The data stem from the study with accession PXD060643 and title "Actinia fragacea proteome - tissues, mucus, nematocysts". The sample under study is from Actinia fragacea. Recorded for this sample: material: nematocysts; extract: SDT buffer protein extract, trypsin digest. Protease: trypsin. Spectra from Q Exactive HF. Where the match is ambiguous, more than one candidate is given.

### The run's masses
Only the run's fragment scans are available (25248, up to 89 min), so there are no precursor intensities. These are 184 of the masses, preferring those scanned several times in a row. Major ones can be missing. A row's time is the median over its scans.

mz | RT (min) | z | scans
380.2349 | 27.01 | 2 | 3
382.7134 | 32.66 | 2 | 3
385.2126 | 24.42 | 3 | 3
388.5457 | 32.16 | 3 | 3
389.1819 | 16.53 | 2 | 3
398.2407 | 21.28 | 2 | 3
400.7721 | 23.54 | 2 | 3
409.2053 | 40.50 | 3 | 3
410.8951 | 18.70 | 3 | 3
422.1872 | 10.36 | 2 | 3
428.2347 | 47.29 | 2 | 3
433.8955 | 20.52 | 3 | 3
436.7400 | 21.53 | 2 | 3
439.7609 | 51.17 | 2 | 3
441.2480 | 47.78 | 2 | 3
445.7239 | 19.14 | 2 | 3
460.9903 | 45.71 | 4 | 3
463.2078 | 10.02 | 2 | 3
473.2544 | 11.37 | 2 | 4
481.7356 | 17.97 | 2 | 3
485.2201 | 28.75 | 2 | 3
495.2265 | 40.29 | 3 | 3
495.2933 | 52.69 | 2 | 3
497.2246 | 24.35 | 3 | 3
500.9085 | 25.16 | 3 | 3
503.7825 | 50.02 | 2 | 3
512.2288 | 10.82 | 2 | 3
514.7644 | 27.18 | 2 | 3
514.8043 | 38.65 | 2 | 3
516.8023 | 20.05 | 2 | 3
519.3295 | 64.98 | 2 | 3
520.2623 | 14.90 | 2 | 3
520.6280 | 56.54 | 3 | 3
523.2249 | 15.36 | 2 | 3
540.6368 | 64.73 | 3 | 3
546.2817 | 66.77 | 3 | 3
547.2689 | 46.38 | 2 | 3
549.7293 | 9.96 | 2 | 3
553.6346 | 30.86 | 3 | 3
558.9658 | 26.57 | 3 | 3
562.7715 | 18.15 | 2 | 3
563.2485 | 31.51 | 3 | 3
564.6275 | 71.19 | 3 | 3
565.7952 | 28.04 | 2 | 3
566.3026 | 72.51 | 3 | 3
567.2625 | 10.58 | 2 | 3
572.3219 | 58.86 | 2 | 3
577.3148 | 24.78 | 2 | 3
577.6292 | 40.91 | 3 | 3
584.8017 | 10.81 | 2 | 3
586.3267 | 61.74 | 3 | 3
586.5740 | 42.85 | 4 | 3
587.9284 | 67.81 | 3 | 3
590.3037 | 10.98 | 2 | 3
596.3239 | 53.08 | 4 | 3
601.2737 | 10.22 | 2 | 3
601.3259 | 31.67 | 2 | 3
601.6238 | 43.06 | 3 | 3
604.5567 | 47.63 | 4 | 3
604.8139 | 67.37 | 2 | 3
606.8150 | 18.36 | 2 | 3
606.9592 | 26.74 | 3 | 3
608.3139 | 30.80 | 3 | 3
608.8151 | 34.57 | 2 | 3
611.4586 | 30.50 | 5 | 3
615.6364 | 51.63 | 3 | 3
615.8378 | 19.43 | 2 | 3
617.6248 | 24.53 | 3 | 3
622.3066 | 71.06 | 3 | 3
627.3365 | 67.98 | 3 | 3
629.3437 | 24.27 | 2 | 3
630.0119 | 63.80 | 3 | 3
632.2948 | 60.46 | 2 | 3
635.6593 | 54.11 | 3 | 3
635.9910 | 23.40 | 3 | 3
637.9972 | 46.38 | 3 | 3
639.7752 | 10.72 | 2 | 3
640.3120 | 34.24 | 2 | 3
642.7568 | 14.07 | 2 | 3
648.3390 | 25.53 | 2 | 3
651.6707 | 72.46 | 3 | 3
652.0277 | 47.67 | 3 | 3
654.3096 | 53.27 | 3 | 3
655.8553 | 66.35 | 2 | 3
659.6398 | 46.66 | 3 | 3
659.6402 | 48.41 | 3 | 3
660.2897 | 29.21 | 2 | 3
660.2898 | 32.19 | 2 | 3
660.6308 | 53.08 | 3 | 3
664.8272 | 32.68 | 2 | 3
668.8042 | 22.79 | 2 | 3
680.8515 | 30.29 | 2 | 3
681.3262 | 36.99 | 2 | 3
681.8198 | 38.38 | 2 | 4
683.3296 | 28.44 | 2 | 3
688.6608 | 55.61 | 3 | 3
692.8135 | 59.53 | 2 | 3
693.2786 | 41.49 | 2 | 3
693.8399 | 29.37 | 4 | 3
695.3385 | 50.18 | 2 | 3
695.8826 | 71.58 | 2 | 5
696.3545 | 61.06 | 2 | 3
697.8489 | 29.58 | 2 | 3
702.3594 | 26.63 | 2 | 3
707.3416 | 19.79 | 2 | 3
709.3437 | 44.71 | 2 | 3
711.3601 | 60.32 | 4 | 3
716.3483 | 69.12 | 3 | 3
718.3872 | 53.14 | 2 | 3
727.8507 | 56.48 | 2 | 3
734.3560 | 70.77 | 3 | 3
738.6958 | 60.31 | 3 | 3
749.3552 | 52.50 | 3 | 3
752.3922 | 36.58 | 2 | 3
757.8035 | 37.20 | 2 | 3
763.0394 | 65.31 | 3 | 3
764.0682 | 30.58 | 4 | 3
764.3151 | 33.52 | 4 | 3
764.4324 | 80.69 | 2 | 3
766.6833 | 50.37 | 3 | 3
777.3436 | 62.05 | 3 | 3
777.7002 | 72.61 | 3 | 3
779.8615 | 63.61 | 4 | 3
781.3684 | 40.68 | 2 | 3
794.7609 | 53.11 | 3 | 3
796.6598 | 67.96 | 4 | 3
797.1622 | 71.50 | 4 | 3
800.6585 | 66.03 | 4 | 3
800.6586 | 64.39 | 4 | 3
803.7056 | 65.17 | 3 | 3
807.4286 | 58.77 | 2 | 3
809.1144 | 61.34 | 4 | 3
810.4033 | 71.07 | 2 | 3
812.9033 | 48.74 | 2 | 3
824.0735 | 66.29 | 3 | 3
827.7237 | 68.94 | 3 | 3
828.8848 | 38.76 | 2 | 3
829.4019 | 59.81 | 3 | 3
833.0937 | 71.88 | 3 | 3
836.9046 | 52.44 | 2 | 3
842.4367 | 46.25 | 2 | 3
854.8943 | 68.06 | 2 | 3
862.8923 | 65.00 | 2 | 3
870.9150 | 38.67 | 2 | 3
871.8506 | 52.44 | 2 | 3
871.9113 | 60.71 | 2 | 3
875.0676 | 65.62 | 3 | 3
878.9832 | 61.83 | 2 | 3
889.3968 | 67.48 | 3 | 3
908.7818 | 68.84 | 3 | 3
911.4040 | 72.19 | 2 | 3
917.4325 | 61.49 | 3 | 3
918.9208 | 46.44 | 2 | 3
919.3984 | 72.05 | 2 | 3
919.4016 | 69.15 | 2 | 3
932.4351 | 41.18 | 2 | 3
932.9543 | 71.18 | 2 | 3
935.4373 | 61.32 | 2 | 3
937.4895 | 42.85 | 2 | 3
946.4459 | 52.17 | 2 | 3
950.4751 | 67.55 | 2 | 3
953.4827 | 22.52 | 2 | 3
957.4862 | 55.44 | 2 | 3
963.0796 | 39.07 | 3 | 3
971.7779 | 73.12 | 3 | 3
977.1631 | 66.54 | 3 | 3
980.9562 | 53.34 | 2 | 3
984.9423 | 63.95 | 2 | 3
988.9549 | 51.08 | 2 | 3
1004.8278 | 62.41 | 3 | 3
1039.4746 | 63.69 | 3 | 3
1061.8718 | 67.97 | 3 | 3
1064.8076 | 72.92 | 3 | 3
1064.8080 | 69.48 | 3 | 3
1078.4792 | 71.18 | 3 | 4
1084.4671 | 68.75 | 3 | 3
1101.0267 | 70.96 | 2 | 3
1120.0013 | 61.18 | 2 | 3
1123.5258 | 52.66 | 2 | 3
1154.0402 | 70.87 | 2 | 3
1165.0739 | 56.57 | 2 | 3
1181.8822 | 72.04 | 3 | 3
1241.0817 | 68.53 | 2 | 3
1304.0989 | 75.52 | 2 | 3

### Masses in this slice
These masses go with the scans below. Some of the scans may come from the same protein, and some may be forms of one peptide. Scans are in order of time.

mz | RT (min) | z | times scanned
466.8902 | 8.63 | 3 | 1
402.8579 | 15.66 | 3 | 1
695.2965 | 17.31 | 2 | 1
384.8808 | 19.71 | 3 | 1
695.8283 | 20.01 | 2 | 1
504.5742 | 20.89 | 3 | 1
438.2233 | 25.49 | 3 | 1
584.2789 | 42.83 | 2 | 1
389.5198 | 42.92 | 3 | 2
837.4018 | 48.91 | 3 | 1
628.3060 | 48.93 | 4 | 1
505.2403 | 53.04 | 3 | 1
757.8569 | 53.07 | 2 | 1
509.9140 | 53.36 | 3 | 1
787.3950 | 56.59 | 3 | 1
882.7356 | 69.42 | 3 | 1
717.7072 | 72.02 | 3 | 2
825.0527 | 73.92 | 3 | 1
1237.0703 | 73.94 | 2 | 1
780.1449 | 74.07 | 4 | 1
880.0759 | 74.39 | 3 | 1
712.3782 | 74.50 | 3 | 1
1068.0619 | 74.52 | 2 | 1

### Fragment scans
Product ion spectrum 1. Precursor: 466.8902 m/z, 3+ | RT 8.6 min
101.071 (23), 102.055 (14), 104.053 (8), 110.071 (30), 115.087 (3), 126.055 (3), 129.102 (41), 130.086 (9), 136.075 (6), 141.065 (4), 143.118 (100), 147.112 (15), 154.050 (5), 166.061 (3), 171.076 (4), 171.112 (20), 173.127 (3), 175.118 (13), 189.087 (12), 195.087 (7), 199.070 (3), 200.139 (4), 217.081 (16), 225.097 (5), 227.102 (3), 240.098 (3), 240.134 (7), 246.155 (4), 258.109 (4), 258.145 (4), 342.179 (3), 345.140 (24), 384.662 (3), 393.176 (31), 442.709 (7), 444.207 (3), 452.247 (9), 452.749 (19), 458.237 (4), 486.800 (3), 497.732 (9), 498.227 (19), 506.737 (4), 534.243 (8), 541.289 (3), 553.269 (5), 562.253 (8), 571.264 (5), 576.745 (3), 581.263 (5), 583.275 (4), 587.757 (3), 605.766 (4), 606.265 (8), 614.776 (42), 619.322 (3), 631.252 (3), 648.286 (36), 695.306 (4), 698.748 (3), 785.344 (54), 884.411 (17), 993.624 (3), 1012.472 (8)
Possible identities:
  AVSEQVHNC(+57.02)QAR: 0.99
From: Uncharacterized protein LOC116288302 (LOC116288302, A0A6P8HED8, Actinia tenebrosa)
Fragment matches: 143.118 [a2], 785.344 [y6], 614.776 [y10(2+)], 648.286 [y5], 393.176 [y6(2+)], 110.071 [imm. H], 345.140 [internal SEQ], 101.071 [imm. Q], 171.112 [b2], 884.411 [y7], 217.081 [internal SE], 102.055 [imm. E], 175.118 [y1], 189.087 [internal SE-28], 606.265 [y10-17(2+)], 1012.472 [y8], 534.243 [y4], 562.253 [y9-18(2+)], 442.709 [y7(2+)], 240.134 [b3-18], 571.264 [y9(2+)], 506.737 [y8(2+)], 258.145 [b3], 258.109 [internal EQ], 605.766 [y10-18(2+)], 246.155 [y2], 384.662 [y6-17(2+)], 444.207 [internal VSEQ], 240.098 [internal EQ-18], 199.070 [internal SE-18]

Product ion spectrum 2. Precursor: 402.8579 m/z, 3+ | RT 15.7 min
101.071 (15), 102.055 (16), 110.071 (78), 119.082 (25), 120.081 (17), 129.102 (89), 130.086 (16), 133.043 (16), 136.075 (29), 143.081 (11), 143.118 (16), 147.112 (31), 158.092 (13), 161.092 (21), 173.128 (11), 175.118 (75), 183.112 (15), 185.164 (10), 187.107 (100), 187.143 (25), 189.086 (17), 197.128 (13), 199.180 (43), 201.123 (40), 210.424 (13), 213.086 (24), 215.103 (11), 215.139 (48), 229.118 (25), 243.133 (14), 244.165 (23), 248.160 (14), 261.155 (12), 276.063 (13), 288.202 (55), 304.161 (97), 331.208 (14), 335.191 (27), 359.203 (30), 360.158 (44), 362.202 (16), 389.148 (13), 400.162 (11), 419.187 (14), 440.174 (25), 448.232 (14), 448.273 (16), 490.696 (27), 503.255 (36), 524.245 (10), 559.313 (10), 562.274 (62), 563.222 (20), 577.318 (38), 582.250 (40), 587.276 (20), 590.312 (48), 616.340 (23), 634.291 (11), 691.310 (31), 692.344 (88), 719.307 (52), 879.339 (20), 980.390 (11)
Possible identities:
  IITC(+57.02)HYDQ(+0.98)R: 0.99
From: Mucin-like protein (LOC116296400, A0A6P8HV41, Actinia tenebrosa)
Fragment matches: 304.161 [y2], 110.071 [imm. H], 175.118 [y1], 719.307 [y5], 360.158 [y5(2+)], 199.180 [a2], 582.250 [y4], 136.075 [imm. Y], 490.696 [y7(2+)], 440.174 [y6(2+)], 879.339 [y6], 133.043 [imm. C(cam)], 419.187 [y3], 158.092 [y1-17], 980.390 [y7]

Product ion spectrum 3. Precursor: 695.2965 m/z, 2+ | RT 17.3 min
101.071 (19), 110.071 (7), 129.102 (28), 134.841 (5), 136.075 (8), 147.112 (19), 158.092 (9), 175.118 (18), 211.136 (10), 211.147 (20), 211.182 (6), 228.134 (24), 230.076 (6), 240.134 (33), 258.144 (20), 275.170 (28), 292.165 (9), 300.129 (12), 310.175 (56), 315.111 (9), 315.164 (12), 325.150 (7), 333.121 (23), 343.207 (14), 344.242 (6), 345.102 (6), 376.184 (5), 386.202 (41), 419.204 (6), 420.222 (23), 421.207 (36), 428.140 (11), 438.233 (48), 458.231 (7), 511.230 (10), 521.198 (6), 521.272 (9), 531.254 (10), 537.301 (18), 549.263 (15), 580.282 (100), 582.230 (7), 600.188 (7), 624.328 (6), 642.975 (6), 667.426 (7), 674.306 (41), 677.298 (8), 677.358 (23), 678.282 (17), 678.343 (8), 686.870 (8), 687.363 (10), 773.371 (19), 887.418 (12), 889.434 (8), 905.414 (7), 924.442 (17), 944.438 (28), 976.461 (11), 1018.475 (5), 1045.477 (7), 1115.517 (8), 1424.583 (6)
Possible identities:
  GGDDTGNVSEDAPR: 0.99
From: Uncharacterized protein LOC116288302 (LOC116288302, A0A6P8HED8, Actinia tenebrosa)
Fragment matches: 674.306 [y6], 944.438 [y9], 773.371 [y7], 175.118 [y1], 343.207 [y3], 887.418 [y8], 428.140 [b5-18], 158.092 [y1-17], 600.188 [b7-17], 458.231 [y4], 1045.477 [y10], 230.076 [b3], 345.102 [b4]

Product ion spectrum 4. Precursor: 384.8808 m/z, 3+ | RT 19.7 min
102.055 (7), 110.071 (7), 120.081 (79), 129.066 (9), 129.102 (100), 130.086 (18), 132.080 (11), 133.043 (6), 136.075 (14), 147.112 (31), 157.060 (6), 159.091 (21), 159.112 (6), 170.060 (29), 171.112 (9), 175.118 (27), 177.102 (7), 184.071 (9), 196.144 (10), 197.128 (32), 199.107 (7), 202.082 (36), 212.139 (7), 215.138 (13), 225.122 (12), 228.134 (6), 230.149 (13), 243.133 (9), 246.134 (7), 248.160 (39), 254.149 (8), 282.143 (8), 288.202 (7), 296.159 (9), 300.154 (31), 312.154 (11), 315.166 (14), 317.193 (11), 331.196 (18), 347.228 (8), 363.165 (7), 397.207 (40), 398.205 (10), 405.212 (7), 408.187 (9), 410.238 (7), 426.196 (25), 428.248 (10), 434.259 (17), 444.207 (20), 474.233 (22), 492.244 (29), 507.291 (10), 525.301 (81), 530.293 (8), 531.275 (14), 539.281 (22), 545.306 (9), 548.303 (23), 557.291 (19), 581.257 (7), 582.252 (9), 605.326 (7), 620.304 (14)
Possible identities:
  KFESINSVTK: 0.99
From: Actin-related protein 3 (LOC116306201, A0A6P8J1Y2, Actinia tenebrosa)
Fragment matches: 129.102 [y1-18], 120.081 [imm. F], 248.160 [y2], 147.112 [y1], 492.244 [b4], 548.303 [y5], 474.233 [b4-18], 444.207 [internal ESIN], 331.196 [y6(2+)], 130.086 [y1-17], 434.259 [y4], 531.275 [y5-17], 315.166 [internal SIN], 230.149 [y2-18], 530.293 [y5-18], 347.228 [y3], 102.055 [imm. E], 605.326 [b5], 405.212 [b3]

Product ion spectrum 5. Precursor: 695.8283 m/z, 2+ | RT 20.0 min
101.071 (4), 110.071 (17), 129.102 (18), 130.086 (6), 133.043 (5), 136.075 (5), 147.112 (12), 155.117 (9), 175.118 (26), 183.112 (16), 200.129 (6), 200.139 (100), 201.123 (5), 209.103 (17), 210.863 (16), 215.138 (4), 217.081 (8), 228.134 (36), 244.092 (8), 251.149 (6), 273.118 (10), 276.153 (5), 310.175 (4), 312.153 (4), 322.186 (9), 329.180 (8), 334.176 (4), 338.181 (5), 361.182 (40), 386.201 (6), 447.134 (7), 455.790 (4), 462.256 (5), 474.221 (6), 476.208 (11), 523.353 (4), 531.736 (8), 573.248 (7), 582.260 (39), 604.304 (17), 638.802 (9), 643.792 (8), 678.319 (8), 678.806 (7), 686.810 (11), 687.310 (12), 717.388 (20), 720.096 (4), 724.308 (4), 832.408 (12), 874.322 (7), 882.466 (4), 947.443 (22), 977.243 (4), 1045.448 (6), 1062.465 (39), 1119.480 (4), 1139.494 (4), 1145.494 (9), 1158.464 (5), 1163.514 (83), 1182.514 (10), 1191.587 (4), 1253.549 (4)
Possible identities:
  NLTDDDIKDGER: 0.99
From: Coatomer subunit beta' (LOC116298777, A0A6P8I3Q1, Actinia tenebrosa)
Fragment matches: 200.139 [a2], 1163.514 [y10], 361.182 [y3], 1062.465 [y9], 582.260 [y10(2+)], 228.134 [b2], 175.118 [y1], 947.443 [y8], 717.388 [y6], 604.304 [y5], 687.310 [p-17(2+)], 832.408 [y7], 476.208 [y4], 1145.494 [y10-18], 638.802 [y11(2+)], 329.180 [b3], 531.736 [y9(2+)], 217.081 [internal TD], 447.134 [internal TDDD], 1045.448 [y9-17], 474.221 [y8(2+)], 312.153 [b3-17], 215.138 [internal LT]

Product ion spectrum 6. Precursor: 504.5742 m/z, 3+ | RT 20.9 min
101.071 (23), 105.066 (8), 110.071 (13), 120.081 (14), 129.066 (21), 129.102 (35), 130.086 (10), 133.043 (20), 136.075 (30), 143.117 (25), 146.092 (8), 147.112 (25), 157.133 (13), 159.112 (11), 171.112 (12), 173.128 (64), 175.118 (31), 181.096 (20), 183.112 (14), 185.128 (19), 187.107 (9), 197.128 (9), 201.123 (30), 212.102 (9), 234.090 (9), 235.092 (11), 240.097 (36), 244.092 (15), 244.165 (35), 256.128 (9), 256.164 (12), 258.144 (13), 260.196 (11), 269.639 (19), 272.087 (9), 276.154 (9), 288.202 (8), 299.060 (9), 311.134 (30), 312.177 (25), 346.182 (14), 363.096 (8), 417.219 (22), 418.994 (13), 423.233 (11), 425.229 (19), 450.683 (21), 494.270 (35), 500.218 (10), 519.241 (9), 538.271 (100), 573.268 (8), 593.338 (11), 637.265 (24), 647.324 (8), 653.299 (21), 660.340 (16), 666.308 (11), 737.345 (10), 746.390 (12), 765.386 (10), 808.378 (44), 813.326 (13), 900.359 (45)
Possible identities:
  QQALAVSC(+57.02)DPEHR picked at isotope +1: 0.99
From: Coatomer subunit beta' (LOC116298777, A0A6P8I3Q1, Actinia tenebrosa)
Fragment matches: 538.271 [y4], 900.359 [y7], 240.097 [b2-17], 494.270 [b5-18], 175.118 [y1], 311.134 [b3-17], 312.177 [y2], 101.071 [a1], 653.299 [y5], 450.683 [y7(2+)], 133.043 [imm. C(cam)], 269.639 [y4(2+)], 110.071 [imm. H], 258.144 [internal AVS], 813.326 [y6], 256.164 [internal ALA], 593.338 [b6-18], 423.233 [b4-18], 500.218 [y8(2+)], 363.096 [internal SC(+57.02)D]

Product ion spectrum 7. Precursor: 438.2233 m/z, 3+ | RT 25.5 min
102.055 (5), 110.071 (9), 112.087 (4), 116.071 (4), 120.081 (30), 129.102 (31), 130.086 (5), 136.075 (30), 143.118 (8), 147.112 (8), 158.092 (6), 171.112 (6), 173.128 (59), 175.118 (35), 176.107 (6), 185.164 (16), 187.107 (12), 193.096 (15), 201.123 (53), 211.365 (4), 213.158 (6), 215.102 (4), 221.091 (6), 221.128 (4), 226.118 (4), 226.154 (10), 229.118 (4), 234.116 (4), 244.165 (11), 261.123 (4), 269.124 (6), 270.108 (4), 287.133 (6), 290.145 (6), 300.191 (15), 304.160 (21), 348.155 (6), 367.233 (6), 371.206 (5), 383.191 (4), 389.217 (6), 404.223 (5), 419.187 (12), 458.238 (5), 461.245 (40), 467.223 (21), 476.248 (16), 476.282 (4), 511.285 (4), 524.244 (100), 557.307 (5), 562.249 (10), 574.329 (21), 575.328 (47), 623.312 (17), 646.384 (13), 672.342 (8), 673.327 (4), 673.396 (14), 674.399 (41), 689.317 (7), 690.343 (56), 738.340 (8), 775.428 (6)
Possible identities:
  KPYSVDVGYER: 0.99
From: Actin-related protein 3 (LOC116306201, A0A6P8J1Y2, Actinia tenebrosa)
Fragment matches: 524.244 [y4], 690.343 [b6], 175.118 [y1], 136.075 [imm. Y], 304.160 [y2], 467.223 [y3], 623.312 [y5], 476.248 [b4], 193.096 [internal GY-28], 187.107 [internal SV], 226.154 [b2], 562.249 [internal PYSVD], 738.340 [y6], 158.092 [y1-17], 287.133 [y2-17], 389.217 [b3], 348.155 [internal PYS], 221.091 [internal GY], 371.206 [b3-18], 458.238 [b4-18], 102.055 [imm. E], 557.307 [b5-18], 261.123 [internal PY], 234.116 [y3(2+)], 215.102 [internal VD], 112.087 [imm. R-17]

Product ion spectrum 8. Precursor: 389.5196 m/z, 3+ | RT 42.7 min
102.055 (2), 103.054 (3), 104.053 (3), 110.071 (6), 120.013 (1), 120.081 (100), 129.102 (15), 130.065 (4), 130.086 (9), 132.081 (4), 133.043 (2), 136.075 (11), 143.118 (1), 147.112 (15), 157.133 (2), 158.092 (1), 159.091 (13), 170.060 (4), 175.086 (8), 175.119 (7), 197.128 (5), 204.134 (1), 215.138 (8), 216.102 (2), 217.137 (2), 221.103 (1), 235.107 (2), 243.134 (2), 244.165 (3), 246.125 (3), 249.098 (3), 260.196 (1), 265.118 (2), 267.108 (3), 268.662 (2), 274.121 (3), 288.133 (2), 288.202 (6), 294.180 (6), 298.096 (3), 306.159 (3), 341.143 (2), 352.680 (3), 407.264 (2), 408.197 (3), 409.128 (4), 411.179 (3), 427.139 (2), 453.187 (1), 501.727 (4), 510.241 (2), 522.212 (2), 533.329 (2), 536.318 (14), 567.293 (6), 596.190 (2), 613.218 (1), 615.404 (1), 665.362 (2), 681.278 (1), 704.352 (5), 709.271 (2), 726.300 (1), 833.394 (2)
Possible identities:
  FWEHC(+57.02)IFK: 0.99
From: Actin-related protein 3 (LOC116306201, A0A6P8J1Y2, Actinia tenebrosa)
Fragment matches: 120.081 [imm. F], 129.102 [y1-18], 147.112 [y1], 159.091 [imm. W], 130.086 [y1-17], 110.071 [imm. H], 567.293 [y4], 294.180 [y2], 704.352 [y5], 409.128 [internal EHC(+57.02)-18], 408.197 [y6-18(2+)], 298.096 [internal HC(+57.02)], 352.680 [y5(2+)], 306.159 [a2], 249.098 [internal EH-18], 411.179 [internal HC(+57.02)I], 246.125 [internal C(+57.02)I-28], 274.121 [internal C(+57.02)I], 267.108 [internal EH], 427.139 [internal EHC(+57.02)], 833.394 [y6], 133.043 [imm. C(cam)], 510.241 [y7(2+)], 407.264 [y3], 102.055 [imm. E], 204.134 [y3(2+)], 453.187 [internal WEH], 613.218 [internal WEHC(+57.02)]

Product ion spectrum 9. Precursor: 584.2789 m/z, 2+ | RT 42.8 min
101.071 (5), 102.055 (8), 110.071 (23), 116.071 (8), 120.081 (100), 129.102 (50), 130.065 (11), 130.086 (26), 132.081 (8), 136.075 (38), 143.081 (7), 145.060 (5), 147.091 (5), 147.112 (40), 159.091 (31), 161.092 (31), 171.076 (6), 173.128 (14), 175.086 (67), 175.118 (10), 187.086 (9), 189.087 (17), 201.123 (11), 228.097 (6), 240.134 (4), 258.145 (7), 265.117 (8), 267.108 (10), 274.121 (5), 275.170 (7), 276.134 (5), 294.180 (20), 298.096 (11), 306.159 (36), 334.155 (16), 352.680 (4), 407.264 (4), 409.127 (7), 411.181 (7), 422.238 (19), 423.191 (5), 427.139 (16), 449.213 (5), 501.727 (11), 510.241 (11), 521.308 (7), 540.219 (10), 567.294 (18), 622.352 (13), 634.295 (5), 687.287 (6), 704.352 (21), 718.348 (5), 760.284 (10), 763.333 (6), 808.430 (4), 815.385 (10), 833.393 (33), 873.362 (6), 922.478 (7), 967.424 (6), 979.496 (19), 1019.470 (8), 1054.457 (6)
Possible identities:
  FWEHC(+57.02)IFK picked at isotope +1: 0.99
From: Actin-related protein 3 (LOC116306201, A0A6P8J1Y2, Actinia tenebrosa)
Fragment matches: 120.081 [imm. F], 129.102 [y1-18], 147.112 [y1], 306.159 [a2], 833.393 [y6], 159.091 [imm. W], 130.086 [y1-17], 110.071 [imm. H], 704.352 [y5], 294.180 [y2], 567.294 [y4], 334.155 [b2], 427.139 [internal EHC(+57.02)], 510.241 [y7(2+)], 298.096 [internal HC(+57.02)], 540.219 [internal EHC(+57.02)I], 267.108 [internal EH], 760.284 [b5], 815.385 [y6-18], 1019.470 [y7], 102.055 [imm. E], 409.127 [internal EHC(+57.02)-18], 411.181 [internal HC(+57.02)I], 873.362 [b6], 274.121 [internal C(+57.02)I], 407.264 [y3], 352.680 [y5(2+)]

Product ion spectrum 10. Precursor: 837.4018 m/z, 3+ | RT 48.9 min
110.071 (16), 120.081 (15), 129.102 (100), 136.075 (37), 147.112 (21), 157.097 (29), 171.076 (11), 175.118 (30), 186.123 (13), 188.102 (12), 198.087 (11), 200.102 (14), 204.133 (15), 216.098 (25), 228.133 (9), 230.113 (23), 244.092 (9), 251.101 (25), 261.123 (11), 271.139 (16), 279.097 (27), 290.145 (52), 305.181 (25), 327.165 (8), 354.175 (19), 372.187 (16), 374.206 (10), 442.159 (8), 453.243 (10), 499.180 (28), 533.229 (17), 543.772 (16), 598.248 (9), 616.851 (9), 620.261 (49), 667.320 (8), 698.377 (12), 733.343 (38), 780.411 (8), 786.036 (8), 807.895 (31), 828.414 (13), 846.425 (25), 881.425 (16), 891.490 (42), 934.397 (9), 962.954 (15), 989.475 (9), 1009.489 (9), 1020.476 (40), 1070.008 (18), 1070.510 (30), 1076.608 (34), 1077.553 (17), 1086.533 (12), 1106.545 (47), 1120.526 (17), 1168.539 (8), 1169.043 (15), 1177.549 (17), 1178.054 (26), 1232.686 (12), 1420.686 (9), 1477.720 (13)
Possible identities:
  GVNTVDYFHGGEKPYLISGADDR: 0.99
From: Coatomer subunit beta' (LOC116298777, A0A6P8I3Q1, Actinia tenebrosa)
Fragment matches: 129.102 [a2], 290.145 [y2], 620.261 [y6], 1106.545 [y10], 1020.476 [y18(2+)], 733.343 [y7], 136.075 [imm. Y], 807.895 [y15(2+)], 1070.510 [y19(2+) M+1], 175.118 [y1], 157.097 [b2], 279.097 [internal DY], 1178.054 [y21(2+) M+1], 251.101 [internal DY-28], 846.425 [y8], 216.098 [internal NT], 354.175 [b4-18], 1070.008 [y19(2+)], 533.229 [y5], 1120.526 [y20(2+)], 1177.549 [y21(2+)], 881.425 [y16(2+)], 271.139 [b3], 372.187 [b4], 110.071 [imm. H], 962.954 [y17(2+)], 120.081 [imm. F], 1169.043 [y21-17(2+)], 1477.720 [y14], 828.414 [y8-18], 188.102 [internal NT-28], 198.087 [internal NT-18], 261.123 [internal PY], 453.243 [b5-18], 374.206 [internal PYL], 1420.686 [y13], 244.092 [internal GGE], 989.475 [b18(2+)], 1009.489 [y9], 1168.539 [b22(2+)]

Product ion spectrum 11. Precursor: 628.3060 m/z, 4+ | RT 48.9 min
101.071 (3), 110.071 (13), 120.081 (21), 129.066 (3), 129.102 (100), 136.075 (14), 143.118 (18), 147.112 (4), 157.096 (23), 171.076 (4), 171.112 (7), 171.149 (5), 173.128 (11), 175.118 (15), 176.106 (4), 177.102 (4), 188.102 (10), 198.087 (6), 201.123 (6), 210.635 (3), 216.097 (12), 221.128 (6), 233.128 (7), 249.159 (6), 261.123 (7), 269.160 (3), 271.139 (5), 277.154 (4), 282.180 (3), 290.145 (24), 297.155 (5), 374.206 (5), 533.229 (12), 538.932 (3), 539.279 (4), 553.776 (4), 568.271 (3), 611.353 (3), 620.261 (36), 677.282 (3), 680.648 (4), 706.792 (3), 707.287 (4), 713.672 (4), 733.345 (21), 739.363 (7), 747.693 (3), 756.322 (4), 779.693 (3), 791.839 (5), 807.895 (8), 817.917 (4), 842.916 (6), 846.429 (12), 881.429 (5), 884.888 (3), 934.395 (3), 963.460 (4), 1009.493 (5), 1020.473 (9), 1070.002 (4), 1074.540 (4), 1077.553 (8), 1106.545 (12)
The same neutral mass as scan 10, at another charge and at about the same time. The peaks in common include scan 10's y7, y8, y9, y10, y15(2+), y16(2+), y18(2+) and y19(2+).
Possible identities:
  GVNTVDYFHGGEKPYLISGADDR: 0.99
From: Coatomer subunit beta' (LOC116298777, A0A6P8I3Q1, Actinia tenebrosa)
Fragment matches: 129.102 [a2], 620.261 [y6], 290.145 [y2], 157.096 [b2], 733.345 [y7], 120.081 [imm. F], 175.118 [y1], 136.075 [imm. Y], 110.071 [imm. H], 1106.545 [y10], 533.229 [y5], 216.097 [internal NT], 846.429 [y8], 173.128 [internal TV-28], 188.102 [internal NT-28], 1020.473 [y18(2+)], 807.895 [y15(2+)], 233.128 [internal PY-28], 739.363 [y14(2+)], 261.123 [internal PY], 249.159 [internal YL-28], 201.123 [internal TV], 198.087 [internal NT-18], 881.429 [y16(2+)], 374.206 [internal PYL], 1009.493 [y9], 271.139 [b3], 713.672 [y19(3+)], 1070.002 [y19(2+)], 680.648 [y18(3+)], 553.776 [y10(2+)], 277.154 [internal YL], 568.271 [b6-18], 538.932 [y15(3+)], 101.071 [internal GA-28], 129.066 [internal GA]

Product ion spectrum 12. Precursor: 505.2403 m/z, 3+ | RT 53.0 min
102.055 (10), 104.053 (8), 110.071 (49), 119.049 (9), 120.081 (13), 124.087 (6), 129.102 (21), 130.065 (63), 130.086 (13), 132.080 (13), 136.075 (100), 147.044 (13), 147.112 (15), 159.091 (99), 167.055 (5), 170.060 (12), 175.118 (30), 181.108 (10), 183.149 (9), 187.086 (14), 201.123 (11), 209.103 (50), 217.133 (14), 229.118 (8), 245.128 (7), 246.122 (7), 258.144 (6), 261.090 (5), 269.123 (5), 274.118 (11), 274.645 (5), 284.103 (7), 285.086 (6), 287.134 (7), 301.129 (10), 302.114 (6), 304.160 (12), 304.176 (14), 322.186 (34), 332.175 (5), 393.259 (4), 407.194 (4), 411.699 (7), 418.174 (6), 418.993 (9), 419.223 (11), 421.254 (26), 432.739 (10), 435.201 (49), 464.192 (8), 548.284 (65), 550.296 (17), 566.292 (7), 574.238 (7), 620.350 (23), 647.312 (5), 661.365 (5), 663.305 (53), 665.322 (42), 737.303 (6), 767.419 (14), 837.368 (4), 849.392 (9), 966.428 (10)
Possible identities:
  HAIVEDWDLMER: 0.99
From: Actin-related protein 3 (LOC116306201, A0A6P8J1Y2, Actinia tenebrosa)
Fragment matches: 159.091 [imm. W], 548.284 [y4], 663.305 [y5], 209.103 [b2], 435.201 [y3], 110.071 [imm. H], 665.322 [b6], 322.186 [b3], 175.118 [y1], 421.254 [b4], 550.296 [b5], 304.176 [b3-18], 304.160 [y2], 201.123 [internal VE-28], 274.118 [internal DW-28], 181.108 [a2], 966.428 [b8], 102.055 [imm. E], 849.392 [y6], 104.053 [imm. M], 229.118 [internal VE], 287.134 [y2-17], 302.114 [internal DW], 418.174 [y3-17], 274.645 [y4(2+)], 647.312 [b6-18], 261.090 [internal ME], 393.259 [a4]

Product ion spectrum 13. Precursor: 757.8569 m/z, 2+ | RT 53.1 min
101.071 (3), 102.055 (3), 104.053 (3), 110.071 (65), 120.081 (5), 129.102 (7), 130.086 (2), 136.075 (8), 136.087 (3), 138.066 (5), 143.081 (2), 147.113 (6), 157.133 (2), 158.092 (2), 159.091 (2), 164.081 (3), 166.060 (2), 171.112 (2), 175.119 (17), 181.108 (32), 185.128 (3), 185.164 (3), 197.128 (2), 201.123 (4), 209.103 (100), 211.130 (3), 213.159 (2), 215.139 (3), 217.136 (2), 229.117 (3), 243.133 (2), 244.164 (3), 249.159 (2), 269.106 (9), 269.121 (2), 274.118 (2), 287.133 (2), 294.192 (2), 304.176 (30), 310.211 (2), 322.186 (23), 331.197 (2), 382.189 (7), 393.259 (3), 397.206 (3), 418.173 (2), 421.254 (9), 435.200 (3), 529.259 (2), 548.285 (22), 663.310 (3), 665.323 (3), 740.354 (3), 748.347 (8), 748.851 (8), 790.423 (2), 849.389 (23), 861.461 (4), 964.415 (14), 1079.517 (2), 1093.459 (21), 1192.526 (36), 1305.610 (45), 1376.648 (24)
Possible identities:
  HAIVEDWDLMER picked at isotope +1: 0.99
From: Actin-related protein 3 (LOC116306201, A0A6P8J1Y2, Actinia tenebrosa)
Fragment matches: 209.103 [b2], 110.071 [imm. H], 1305.610 [y10], 1192.526 [y9], 181.108 [a2], 304.176 [b3-18], 1376.648 [y11], 322.186 [b3], 849.389 [y6], 548.285 [y4], 1093.459 [y8], 175.119 [y1], 964.415 [y7], 421.254 [b4], 748.851 [p-18(2+) M+1], 748.347 [p-18(2+)], 201.123 [internal VE-28], 185.128 [internal AI], 104.053 [imm. M], 663.310 [y5], 665.323 [b6], 102.055 [imm. E], 435.200 [y3], 393.259 [a4], 229.117 [internal VE], 185.164 [internal IV-28], 157.133 [internal AI-28], 158.092 [y1-17], 159.091 [imm. W], 418.173 [y3-17], 1079.517 [b9], 213.159 [internal IV], 294.192 [a3], 287.133 [y2-17]

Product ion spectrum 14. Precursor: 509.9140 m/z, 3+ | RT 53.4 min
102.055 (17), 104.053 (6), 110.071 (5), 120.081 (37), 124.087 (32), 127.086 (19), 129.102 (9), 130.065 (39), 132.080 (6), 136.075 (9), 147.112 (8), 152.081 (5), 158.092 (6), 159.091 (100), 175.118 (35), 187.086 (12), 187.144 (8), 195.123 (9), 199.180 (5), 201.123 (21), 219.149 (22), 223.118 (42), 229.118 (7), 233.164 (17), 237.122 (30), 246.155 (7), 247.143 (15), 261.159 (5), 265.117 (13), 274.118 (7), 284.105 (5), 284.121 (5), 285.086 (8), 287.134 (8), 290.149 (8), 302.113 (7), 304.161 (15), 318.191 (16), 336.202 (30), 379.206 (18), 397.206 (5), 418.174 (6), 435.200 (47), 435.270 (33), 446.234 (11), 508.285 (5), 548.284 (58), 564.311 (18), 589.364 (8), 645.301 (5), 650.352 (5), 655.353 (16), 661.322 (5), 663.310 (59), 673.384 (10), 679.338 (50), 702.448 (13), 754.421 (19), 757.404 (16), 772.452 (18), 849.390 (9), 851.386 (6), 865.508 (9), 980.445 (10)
Possible identities: not identified

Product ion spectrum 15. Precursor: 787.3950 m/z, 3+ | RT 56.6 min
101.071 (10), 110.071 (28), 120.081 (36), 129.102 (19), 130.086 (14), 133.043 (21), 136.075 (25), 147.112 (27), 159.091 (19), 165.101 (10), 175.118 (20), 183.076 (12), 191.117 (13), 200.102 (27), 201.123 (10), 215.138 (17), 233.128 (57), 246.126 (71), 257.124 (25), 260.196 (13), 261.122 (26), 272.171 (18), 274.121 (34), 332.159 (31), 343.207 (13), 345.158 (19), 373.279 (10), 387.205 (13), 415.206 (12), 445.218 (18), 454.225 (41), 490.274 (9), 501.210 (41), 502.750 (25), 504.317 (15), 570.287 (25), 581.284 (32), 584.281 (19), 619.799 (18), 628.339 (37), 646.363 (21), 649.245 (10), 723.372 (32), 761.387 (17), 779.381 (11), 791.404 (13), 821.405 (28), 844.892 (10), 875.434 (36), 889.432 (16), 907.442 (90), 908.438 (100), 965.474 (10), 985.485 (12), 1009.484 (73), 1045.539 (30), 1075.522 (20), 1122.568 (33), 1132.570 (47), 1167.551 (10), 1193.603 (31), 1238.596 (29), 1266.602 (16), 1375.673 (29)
Possible identities:
  C(+57.02)IAVHPTQPYALTSSDDMLIK: 0.99
From: Coatomer subunit beta' (LOC116298777, A0A6P8I3Q1, Actinia tenebrosa)
Fragment matches: 908.438 [y8], 907.442 [b8], 1009.484 [y9], 246.126 [a2], 233.128 [internal PY-28], 454.225 [b8(2+)], 274.121 [b2], 1122.568 [y10], 581.284 [b5], 1193.603 [y11], 332.159 [internal PYA], 1238.596 [b11], 110.071 [imm. H], 821.405 [y7], 147.112 [y1], 261.122 [internal PY], 136.075 [imm. Y], 502.750 [b9(2+)], 133.043 [a1], 584.281 [b10(2+)], 129.102 [y1-18], 345.158 [b3], 445.218 [b8-18(2+)], 619.799 [b11(2+)], 215.138 [internal LT], 889.432 [b8-18], 504.317 [y4], 130.086 [y1-17], 260.196 [y2], 779.381 [b7], 101.071 [imm. Q], 1167.551 [b10], 373.279 [y3]

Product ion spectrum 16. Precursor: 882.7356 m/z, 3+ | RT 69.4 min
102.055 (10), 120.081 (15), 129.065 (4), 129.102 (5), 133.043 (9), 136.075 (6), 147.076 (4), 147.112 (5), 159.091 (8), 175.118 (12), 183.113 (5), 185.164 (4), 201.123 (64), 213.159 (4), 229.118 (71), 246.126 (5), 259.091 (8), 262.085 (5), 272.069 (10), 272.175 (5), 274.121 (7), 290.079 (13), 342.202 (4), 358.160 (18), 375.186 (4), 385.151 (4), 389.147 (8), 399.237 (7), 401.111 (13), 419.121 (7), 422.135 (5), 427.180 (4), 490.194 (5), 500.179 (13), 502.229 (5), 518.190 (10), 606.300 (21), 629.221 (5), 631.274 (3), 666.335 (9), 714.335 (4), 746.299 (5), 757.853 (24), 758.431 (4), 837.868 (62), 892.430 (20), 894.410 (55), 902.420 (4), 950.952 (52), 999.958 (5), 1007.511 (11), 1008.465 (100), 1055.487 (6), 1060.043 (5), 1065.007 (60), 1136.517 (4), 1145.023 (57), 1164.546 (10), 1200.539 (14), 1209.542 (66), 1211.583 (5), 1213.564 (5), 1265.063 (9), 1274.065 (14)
Possible identities:
  VEEC(+57.02)LDLLC(+57.02)STDRYPEAAFMAR: 0.99
From: Coatomer subunit beta' (LOC116298777, A0A6P8I3Q1, Actinia tenebrosa)
Fragment matches: 1008.465 [y17(2+)], 229.118 [b2], 1209.542 [y20(2+)], 201.123 [a2], 837.868 [y14(2+)], 1065.007 [y18(2+)], 1145.023 [y19(2+)], 894.410 [y15(2+)], 950.952 [y16(2+)], 757.853 [y13(2+)], 606.300 [y10(2+)], 892.430 [y8], 358.160 [b3], 120.081 [imm. F], 1200.539 [y20-18(2+)], 1274.065 [y21(2+)], 401.111 [internal EEC(+57.02)-18], 290.079 [internal EC(+57.02)], 500.179 [b4-18], 175.118 [y1], 102.055 [imm. E], 518.190 [b4], 272.069 [internal EC(+57.02)-18], 1265.063 [y21-18(2+)], 133.043 [imm. C(cam)], 666.335 [y6], 389.147 [internal C(+57.02)LD], 259.091 [internal EE], 419.121 [internal EEC(+57.02)], 274.121 [internal C(+57.02)L], 136.075 [imm. Y], 1055.487 [y9], 746.299 [b6], 246.126 [internal C(+57.02)L-28], 502.229 [internal C(+57.02)LDL], 490.194 [a4], 999.958 [y17-17(2+)], 262.085 [internal EC(+57.02)-28], 1211.583 [y10], 1136.517 [y19-17(2+)], 714.335 [y12(2+)], 342.202 [internal LDL], 631.274 [b5]

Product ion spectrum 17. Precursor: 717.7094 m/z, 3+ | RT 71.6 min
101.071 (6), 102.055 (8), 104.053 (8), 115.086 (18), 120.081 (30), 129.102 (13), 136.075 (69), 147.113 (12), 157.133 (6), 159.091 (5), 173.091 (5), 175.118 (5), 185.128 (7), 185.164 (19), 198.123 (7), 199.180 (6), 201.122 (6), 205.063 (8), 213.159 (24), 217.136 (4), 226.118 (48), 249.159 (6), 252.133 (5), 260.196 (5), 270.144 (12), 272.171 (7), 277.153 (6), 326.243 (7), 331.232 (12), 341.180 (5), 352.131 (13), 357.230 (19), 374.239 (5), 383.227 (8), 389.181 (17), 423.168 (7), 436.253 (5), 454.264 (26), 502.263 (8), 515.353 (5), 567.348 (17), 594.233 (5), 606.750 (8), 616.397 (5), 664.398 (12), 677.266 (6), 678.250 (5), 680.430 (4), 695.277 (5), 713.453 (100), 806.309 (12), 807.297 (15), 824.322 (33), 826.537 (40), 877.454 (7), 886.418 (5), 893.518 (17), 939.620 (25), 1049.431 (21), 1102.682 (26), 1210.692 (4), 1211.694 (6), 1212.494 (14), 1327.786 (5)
Possible identities:
  M(+15.99)GFAGNTEPQYIIPTAIAIK: 0.99
From: Actin-related protein 3 (LOC116306201, A0A6P8J1Y2, Actinia tenebrosa)
Fragment matches: 713.453 [y7], 136.075 [imm. Y], 226.118 [internal PQ], 826.537 [y8], 824.322 [b8], 120.081 [imm. F], 454.264 [internal PTAIA], 1102.682 [y10], 939.620 [y9], 1049.431 [b10], 357.230 [y7(2+)], 567.348 [internal PTAIAI], 389.181 [internal PQY], 807.297 [b8-17], 1212.494 [b11], 352.131 [b3], 129.102 [y1-18], 331.232 [y3], 806.309 [b8-18], 147.113 [y1], 270.144 [internal PTA], 664.398 [y12(2+)], 383.227 [internal IPTA], 102.055 [imm. E], 502.263 [internal PQYI], 205.063 [b2], 104.053 [imm. M], 423.168 [b4], 185.128 [internal AI], 198.123 [internal PQ-28], 249.159 [internal YI-28], 277.153 [internal YI], 101.071 [imm. Q], 677.266 [b7-18], 157.133 [internal AI-28], 1327.786 [y12], 616.397 [y6], 252.133 [internal PTA-18], 260.196 [y2], 678.250 [b7-17], 173.091 [internal TA], 515.353 [y5], 594.233 [b6], 695.277 [b7]

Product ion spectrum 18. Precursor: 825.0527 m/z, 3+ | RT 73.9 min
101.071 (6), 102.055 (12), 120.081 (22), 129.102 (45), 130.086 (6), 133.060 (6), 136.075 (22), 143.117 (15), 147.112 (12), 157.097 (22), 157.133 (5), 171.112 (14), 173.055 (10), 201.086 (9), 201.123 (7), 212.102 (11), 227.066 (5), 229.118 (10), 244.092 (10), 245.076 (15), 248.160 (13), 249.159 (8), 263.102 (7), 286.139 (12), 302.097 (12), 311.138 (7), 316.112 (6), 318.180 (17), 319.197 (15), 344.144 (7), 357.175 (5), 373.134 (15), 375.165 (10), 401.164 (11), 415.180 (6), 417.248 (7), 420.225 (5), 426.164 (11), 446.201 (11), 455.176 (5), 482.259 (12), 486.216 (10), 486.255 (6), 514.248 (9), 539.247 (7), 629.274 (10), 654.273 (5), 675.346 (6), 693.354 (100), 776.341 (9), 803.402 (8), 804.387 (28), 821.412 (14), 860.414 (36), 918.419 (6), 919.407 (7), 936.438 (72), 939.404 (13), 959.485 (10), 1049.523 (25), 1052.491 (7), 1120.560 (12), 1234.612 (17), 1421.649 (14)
Possible identities:
  GVEDLDFYIGDEAIDQPNYATK: 0.99
From: Actin-related protein 3 (LOC116306201, A0A6P8J1Y2, Actinia tenebrosa)
Fragment matches: 693.354 [y6], 936.438 [y8], 129.102 [a2], 804.387 [y7-17], 1049.523 [y9], 136.075 [imm. Y], 120.081 [imm. F], 157.097 [b2], 373.134 [internal GDEA], 143.117 [internal IG-28], 319.197 [y3], 245.076 [internal ED], 821.412 [y7], 1421.649 [y13], 171.112 [internal IG], 248.160 [y2], 939.404 [b8], 102.055 [imm. E], 147.112 [y1], 1120.560 [y10], 302.097 [internal GDE], 482.259 [y4], 286.139 [b3], 401.164 [b4], 426.164 [internal DFY], 212.102 [internal PN], 446.201 [internal PNYA], 173.055 [internal GD], 244.092 [internal DQ], 375.165 [internal PNY], 229.118 [internal VE], 629.274 [b6], 514.248 [b5], 776.341 [b7], 201.086 [internal EA], 803.402 [y7-18], 344.144 [internal VED], 1052.491 [b9], 919.407 [y8-17], 201.123 [internal VE-28], 263.102 [internal DF], 539.247 [internal LDFY], 311.138 [internal FY], 486.255 [a5], 316.112 [internal DEA], 415.180 [internal IGDE], 918.419 [y8-18], 130.086 [y1-17], 101.071 [imm. Q], 675.346 [y6-18], 357.175 [internal IDQ], 227.066 [internal ED-18]

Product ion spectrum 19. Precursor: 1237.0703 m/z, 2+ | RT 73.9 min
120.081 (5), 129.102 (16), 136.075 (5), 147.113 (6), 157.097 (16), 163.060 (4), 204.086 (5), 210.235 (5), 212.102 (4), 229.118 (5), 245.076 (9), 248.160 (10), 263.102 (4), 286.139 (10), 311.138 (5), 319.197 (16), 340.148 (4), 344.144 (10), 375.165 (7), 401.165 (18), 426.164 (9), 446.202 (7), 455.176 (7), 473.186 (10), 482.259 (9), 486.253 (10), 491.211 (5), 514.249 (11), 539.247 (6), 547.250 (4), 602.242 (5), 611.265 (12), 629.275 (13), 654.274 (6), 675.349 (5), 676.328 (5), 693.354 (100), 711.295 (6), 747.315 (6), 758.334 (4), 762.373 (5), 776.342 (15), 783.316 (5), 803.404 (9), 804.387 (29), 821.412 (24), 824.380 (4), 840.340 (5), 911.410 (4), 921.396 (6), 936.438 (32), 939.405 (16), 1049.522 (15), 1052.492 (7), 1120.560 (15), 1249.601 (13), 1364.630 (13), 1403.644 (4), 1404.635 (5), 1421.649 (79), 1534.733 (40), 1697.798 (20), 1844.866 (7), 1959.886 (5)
Same neutral mass as scan 18, at another charge and at about the same time. The peaks in common include that scan's y3, y4, y6, y7, y8, y9, y10 and y13.
Possible identities:
  GVEDLDFYIGDEAIDQPNYATK: 0.99
From: Actin-related protein 3 (LOC116306201, A0A6P8J1Y2, Actinia tenebrosa)
Fragment matches: 693.354 [y6], 1421.649 [y13], 1534.733 [y14], 936.438 [y8], 804.387 [y7-17], 821.412 [y7], 1697.798 [y15], 401.165 [b4], 319.197 [y3], 157.097 [b2], 129.102 [a2], 939.405 [b8], 776.342 [b7], 1120.560 [y10], 1049.522 [y9], 629.275 [b6], 1249.601 [y11], 1364.630 [y12], 611.265 [b6-18], 514.249 [b5], 486.253 [a5], 286.139 [b3], 473.186 [internal EDLD], 248.160 [y2], 344.144 [internal VED], 482.259 [y4], 245.076 [internal ED], 426.164 [internal DFY], 803.404 [y7-18], 1052.492 [b9], 446.202 [internal PNYA], 1844.866 [y16], 375.165 [internal PNY], 539.247 [internal LDFY], 147.113 [y1], 921.396 [b8-18], 120.081 [imm. F], 1404.635 [y13-17], 229.118 [internal VE], 1959.886 [y17], 311.138 [internal FY], 491.211 [internal DLDF], 675.349 [y6-18], 676.328 [y6-17], 136.075 [imm. Y], 1403.644 [y13-18], 212.102 [internal PN], 547.250 [internal PNYAT], 263.102 [internal DF], 911.410 [a8], 758.334 [b7-18]

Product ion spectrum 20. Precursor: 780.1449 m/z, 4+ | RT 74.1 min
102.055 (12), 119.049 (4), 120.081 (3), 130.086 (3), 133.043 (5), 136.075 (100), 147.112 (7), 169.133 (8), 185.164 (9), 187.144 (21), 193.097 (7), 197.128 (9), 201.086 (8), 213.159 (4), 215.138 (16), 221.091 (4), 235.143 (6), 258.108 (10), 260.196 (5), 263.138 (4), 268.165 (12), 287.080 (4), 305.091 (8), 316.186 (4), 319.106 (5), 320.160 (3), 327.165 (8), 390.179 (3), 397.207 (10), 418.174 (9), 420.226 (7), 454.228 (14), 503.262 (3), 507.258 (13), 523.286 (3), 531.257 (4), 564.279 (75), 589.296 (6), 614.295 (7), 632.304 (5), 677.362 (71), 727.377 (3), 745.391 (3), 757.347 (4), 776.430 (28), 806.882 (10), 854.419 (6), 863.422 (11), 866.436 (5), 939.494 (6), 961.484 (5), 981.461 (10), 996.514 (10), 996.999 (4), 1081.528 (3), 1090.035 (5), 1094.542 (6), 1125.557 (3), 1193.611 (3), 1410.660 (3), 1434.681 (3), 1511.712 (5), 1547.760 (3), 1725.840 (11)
Possible identities:
  TLTGC(+57.02)VIDSGDGVTHVIPVAEGYVIGSC(+57.02)IK: 0.99
From: Actin-related protein 3 (LOC116306201, A0A6P8J1Y2, Actinia tenebrosa)
Fragment matches: 136.075 [imm. Y], 564.279 [y5], 677.362 [y6], 776.430 [y7], 187.144 [a2], 215.138 [b2], 454.228 [internal PVAEG], 507.258 [y4], 268.165 [internal PVA], 102.055 [imm. E], 1725.840 [b17], 863.422 [b17(2+)], 806.882 [b16(2+)], 397.207 [internal PVAE], 996.514 [y9], 258.108 [internal AEG], 197.128 [b2-18], 185.164 [internal VI-28], 418.174 [internal TGC(+57.02)V], 305.091 [internal GSC(+57.02)], 201.086 [internal AE], 193.097 [internal GY-28], 420.226 [y3], 614.295 [b6-18], 147.112 [y1], 939.494 [y8], 854.419 [b17-18(2+)], 235.143 [internal YV-28], 632.304 [b6], 133.043 [imm. C(cam)], 260.196 [y2], 961.484 [b19(2+)], 319.106 [internal TGC(+57.02)], 1090.035 [b22(2+)], 213.159 [internal VI], 316.186 [b3], 757.347 [b15(2+)], 287.080 [internal GSC(+57.02)-18], 221.091 [internal GY], 263.138 [internal YV], 996.999 [b20(2+)], 130.086 [y1-17], 320.160 [internal GYV], 745.391 [b7], 1125.557 [y10], 727.377 [b7-18]

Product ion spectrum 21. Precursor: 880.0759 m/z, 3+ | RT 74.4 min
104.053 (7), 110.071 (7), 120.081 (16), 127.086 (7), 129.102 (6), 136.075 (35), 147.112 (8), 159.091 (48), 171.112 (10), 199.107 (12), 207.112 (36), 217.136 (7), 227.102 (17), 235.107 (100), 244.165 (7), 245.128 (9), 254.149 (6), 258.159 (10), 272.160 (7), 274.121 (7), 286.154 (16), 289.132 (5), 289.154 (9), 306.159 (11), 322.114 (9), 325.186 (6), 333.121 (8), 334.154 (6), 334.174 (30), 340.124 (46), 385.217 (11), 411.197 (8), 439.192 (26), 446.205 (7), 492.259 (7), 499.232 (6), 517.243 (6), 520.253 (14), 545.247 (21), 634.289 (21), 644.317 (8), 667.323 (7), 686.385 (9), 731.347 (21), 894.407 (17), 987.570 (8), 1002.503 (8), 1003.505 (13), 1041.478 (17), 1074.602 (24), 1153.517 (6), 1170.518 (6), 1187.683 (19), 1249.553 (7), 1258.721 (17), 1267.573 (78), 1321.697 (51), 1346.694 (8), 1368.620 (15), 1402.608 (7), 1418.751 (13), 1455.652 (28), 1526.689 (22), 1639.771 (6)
Possible identities:
  YAVWFGGSMLASTPEFYSVC(+57.02)HTK: 0.99
From: Actin-related protein 3 (LOC116306201, A0A6P8J1Y2, Actinia tenebrosa)
Fragment matches: 235.107 [b2], 1267.573 [y10], 159.091 [imm. W], 207.112 [a2], 136.075 [imm. Y], 334.174 [b3], 1455.652 [y12], 439.192 [y7-17(2+)], 1526.689 [y13], 634.289 [y10(2+)], 545.247 [y4], 731.347 [y6], 894.407 [y7], 227.102 [internal PE], 1041.478 [y8], 286.154 [internal VW], 120.081 [imm. F], 1368.620 [y11], 520.253 [b4], 199.107 [internal TP], 306.159 [internal WF-28], 385.217 [y3], 171.112 [internal AV], 258.159 [internal VW-28], 245.128 [internal ML], 644.317 [y5], 147.112 [y1], 333.121 [internal GGSM], 110.071 [imm. H], 492.259 [a4], 217.136 [internal ML-28], 272.160 [internal LAS], 104.053 [imm. M], 1249.553 [y10-18], 667.323 [b5], 129.102 [y1-18], 334.154 [internal WF], 1170.518 [y9], 1639.771 [y14], 254.149 [internal LAS-18]

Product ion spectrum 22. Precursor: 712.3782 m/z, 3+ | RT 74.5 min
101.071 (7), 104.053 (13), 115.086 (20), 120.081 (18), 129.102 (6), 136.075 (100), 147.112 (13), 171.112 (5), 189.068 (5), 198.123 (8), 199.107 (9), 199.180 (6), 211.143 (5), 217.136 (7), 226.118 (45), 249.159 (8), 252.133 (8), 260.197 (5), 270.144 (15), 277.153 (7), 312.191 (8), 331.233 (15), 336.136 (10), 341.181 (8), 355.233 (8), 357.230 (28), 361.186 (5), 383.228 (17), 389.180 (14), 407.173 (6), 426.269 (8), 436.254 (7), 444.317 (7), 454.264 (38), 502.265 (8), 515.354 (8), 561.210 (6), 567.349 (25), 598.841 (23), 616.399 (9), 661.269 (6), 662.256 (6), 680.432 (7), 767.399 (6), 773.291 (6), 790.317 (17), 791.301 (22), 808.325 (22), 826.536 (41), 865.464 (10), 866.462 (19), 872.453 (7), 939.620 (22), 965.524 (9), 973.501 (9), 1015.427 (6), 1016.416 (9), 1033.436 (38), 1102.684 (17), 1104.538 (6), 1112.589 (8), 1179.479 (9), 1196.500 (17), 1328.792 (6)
Against scan 17, this peptide measures about 15.99 Da lighter. Recurring here: that scan's y2, y3, y5, y6, y7(2+), y8, y9 and y10. Moved by the same mass: that scan's b2 to 189.068, b3 to 336.136, b4 to 407.173, b8 to 808.325, b10 to 1033.436.
Possible identities:
  MGFAGNTEPQYIIPTAIAIK: 0.99
From: Actin-related protein 3 (LOC116306201, A0A6P8J1Y2, Actinia tenebrosa)
Fragment matches: 136.075 [imm. Y], 226.118 [internal PQ], 826.536 [y8], 454.264 [internal PTAIA], 1033.436 [b10], 357.230 [y7(2+)], 567.349 [internal PTAIAI], 808.325 [b8], 939.620 [y9], 791.301 [b8-17], 120.081 [imm. F], 1196.500 [b11], 1102.684 [y10], 383.228 [internal IPTA], 790.317 [b8-18], 331.233 [y3], 270.144 [internal PTA], 389.180 [internal PQY], 104.053 [imm. M], 147.112 [y1], 336.136 [b3], 965.524 [y18-17(2+)], 199.107 [internal PT], 616.399 [y6], 1179.479 [b11-17], 1016.416 [b10-17], 502.265 [internal PQYI], 249.159 [internal YI-28], 515.354 [y5], 198.123 [internal PQ-28], 252.133 [internal PTA-18], 312.191 [internal IPT], 277.153 [internal YI], 444.317 [y4], 101.071 [imm. Q], 561.210 [b6-17], 662.256 [b7-17], 407.173 [b4], 1015.427 [b10-18], 129.102 [y1-18], 661.269 [b7-18], 189.068 [b2], 171.112 [internal PT-28], 211.143 [internal IP], 260.197 [y2]

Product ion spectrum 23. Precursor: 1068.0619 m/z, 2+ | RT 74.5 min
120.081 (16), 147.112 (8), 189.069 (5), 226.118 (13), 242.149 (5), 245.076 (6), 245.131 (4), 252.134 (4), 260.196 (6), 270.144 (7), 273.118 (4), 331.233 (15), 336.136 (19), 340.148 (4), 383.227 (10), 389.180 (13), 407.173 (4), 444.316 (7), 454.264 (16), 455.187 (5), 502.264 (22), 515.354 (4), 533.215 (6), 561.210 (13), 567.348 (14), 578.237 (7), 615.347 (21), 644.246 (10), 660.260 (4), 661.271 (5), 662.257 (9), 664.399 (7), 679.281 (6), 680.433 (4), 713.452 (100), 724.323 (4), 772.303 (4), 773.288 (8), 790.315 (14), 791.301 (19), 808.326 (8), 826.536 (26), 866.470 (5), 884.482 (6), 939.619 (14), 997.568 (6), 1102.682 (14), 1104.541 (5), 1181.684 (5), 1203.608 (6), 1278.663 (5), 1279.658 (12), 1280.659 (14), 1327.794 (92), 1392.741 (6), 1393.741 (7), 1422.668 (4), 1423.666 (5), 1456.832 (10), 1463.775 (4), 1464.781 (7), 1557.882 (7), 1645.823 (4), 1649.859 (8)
Same neutral mass as scan 22, in a different charge state and at about the same time. Recurring here: scan 22's y1, y2, y3, y4, y5, y8, y9 and y10.
Possible identities:
  MGFAGNTEPQYIIPTAIAIK: 0.99
From: Actin-related protein 3 (LOC116306201, A0A6P8J1Y2, Actinia tenebrosa)
Fragment matches: 713.452 [y7], 1327.794 [y12], 826.536 [y8], 502.264 [internal PQYI], 615.347 [internal PQYII], 791.301 [b8-17], 336.136 [b3], 120.081 [imm. F], 454.264 [internal PTAIA], 331.233 [y3], 1102.682 [y10], 790.315 [b8-18], 939.619 [y9], 567.348 [internal PTAIAI], 389.180 [internal PQY], 561.210 [b6-17], 226.118 [internal PQ], 1456.832 [y13], 383.227 [internal IPTA], 662.257 [b7-17], 147.112 [y1], 808.326 [b8], 664.399 [y12(2+)], 444.316 [y4], 1557.882 [y14], 270.144 [internal PTA], 578.237 [b6], 260.196 [y2], 679.281 [b7], 661.271 [b7-18], 189.069 [b2], 1423.666 [b13 M+1], 407.173 [b4], 515.354 [y5], 252.134 [internal PTA-18], 1422.668 [b13], 273.118 [internal GNT]

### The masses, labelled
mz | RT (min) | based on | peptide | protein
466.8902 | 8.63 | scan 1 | AVSEQVHNC(+57.02)QAR | Uncharacterized protein LOC116288302 (A0A6P8HED8)
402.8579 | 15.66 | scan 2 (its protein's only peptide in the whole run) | IITC(+57.02)HYDQ(+0.98)R | Mucin-like protein (A0A6P8HV41) (rests on one peptide)
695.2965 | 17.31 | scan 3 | GGDDTGNVSEDAPR | Uncharacterized protein LOC116288302 (A0A6P8HED8)
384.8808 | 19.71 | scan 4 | KFESINSVTK | Actin-related protein 3 (A0A6P8J1Y2)
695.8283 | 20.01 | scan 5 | NLTDDDIKDGER | Coatomer subunit beta' (A0A6P8I3Q1)
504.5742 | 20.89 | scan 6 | QQALAVSC(+57.02)DPEHR picked at isotope +1 | Coatomer subunit beta' (A0A6P8I3Q1)
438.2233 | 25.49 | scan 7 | KPYSVDVGYER | Actin-related protein 3 (A0A6P8J1Y2)
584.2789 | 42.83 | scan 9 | FWEHC(+57.02)IFK picked at isotope +1 | Actin-related protein 3 (A0A6P8J1Y2)
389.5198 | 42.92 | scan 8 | FWEHC(+57.02)IFK | Actin-related protein 3 (A0A6P8J1Y2)
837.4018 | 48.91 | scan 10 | GVNTVDYFHGGEKPYLISGADDR | Coatomer subunit beta' (A0A6P8I3Q1)
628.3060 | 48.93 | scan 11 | GVNTVDYFHGGEKPYLISGADDR | Coatomer subunit beta' (A0A6P8I3Q1)
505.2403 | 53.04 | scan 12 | HAIVEDWDLMER | Actin-related protein 3 (A0A6P8J1Y2)
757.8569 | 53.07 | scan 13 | HAIVEDWDLMER picked at isotope +1 | Actin-related protein 3 (A0A6P8J1Y2)
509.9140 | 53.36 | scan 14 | unlabelled | -
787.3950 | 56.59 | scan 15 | C(+57.02)IAVHPTQPYALTSSDDMLIK | Coatomer subunit beta' (A0A6P8I3Q1)
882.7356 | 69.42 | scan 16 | VEEC(+57.02)LDLLC(+57.02)STDRYPEAAFMAR | Coatomer subunit beta' (A0A6P8I3Q1)
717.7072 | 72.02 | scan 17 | M(+15.99)GFAGNTEPQYIIPTAIAIK | Actin-related protein 3 (A0A6P8J1Y2)
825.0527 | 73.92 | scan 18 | GVEDLDFYIGDEAIDQPNYATK | Actin-related protein 3 (A0A6P8J1Y2)
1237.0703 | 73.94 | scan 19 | GVEDLDFYIGDEAIDQPNYATK | Actin-related protein 3 (A0A6P8J1Y2)
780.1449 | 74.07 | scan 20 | TLTGC(+57.02)VIDSGDGVTHVIPVAEGYVIGSC(+57.02)IK | Actin-related protein 3 (A0A6P8J1Y2)
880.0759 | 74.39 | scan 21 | YAVWFGGSMLASTPEFYSVC(+57.02)HTK | Actin-related protein 3 (A0A6P8J1Y2)
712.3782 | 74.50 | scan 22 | MGFAGNTEPQYIIPTAIAIK | Actin-related protein 3 (A0A6P8J1Y2)
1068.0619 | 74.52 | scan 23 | MGFAGNTEPQYIIPTAIAIK | Actin-related protein 3 (A0A6P8J1Y2)

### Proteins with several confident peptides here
- Scans 1 and 3: 2 peptides of Uncharacterized protein LOC116288302 (LOC116288302, A0A6P8HED8, Actinia tenebrosa). These scans cover residues 55-66 and 423-436 of its 1199 residues.
- Scans 4, 7, 8, 9, 12, 13, 17, 18, 19, 20, 21, 22 and 23: 8 peptides of Actin-related protein 3 (LOC116306201, A0A6P8J1Y2, Actinia tenebrosa). These scans cover residues 19-38, 54-75, 80-99, 162-191, 255-275 and 375-397 of its 418 residues.
- Scans 5, 6, 10, 11, 15 and 16: 5 peptides of Coatomer subunit beta' (LOC116298777, A0A6P8I3Q1, Actinia tenebrosa). These scans cover residues 104-124, 187-209, 329-340, 631-643 and 737-758 of its 966 residues.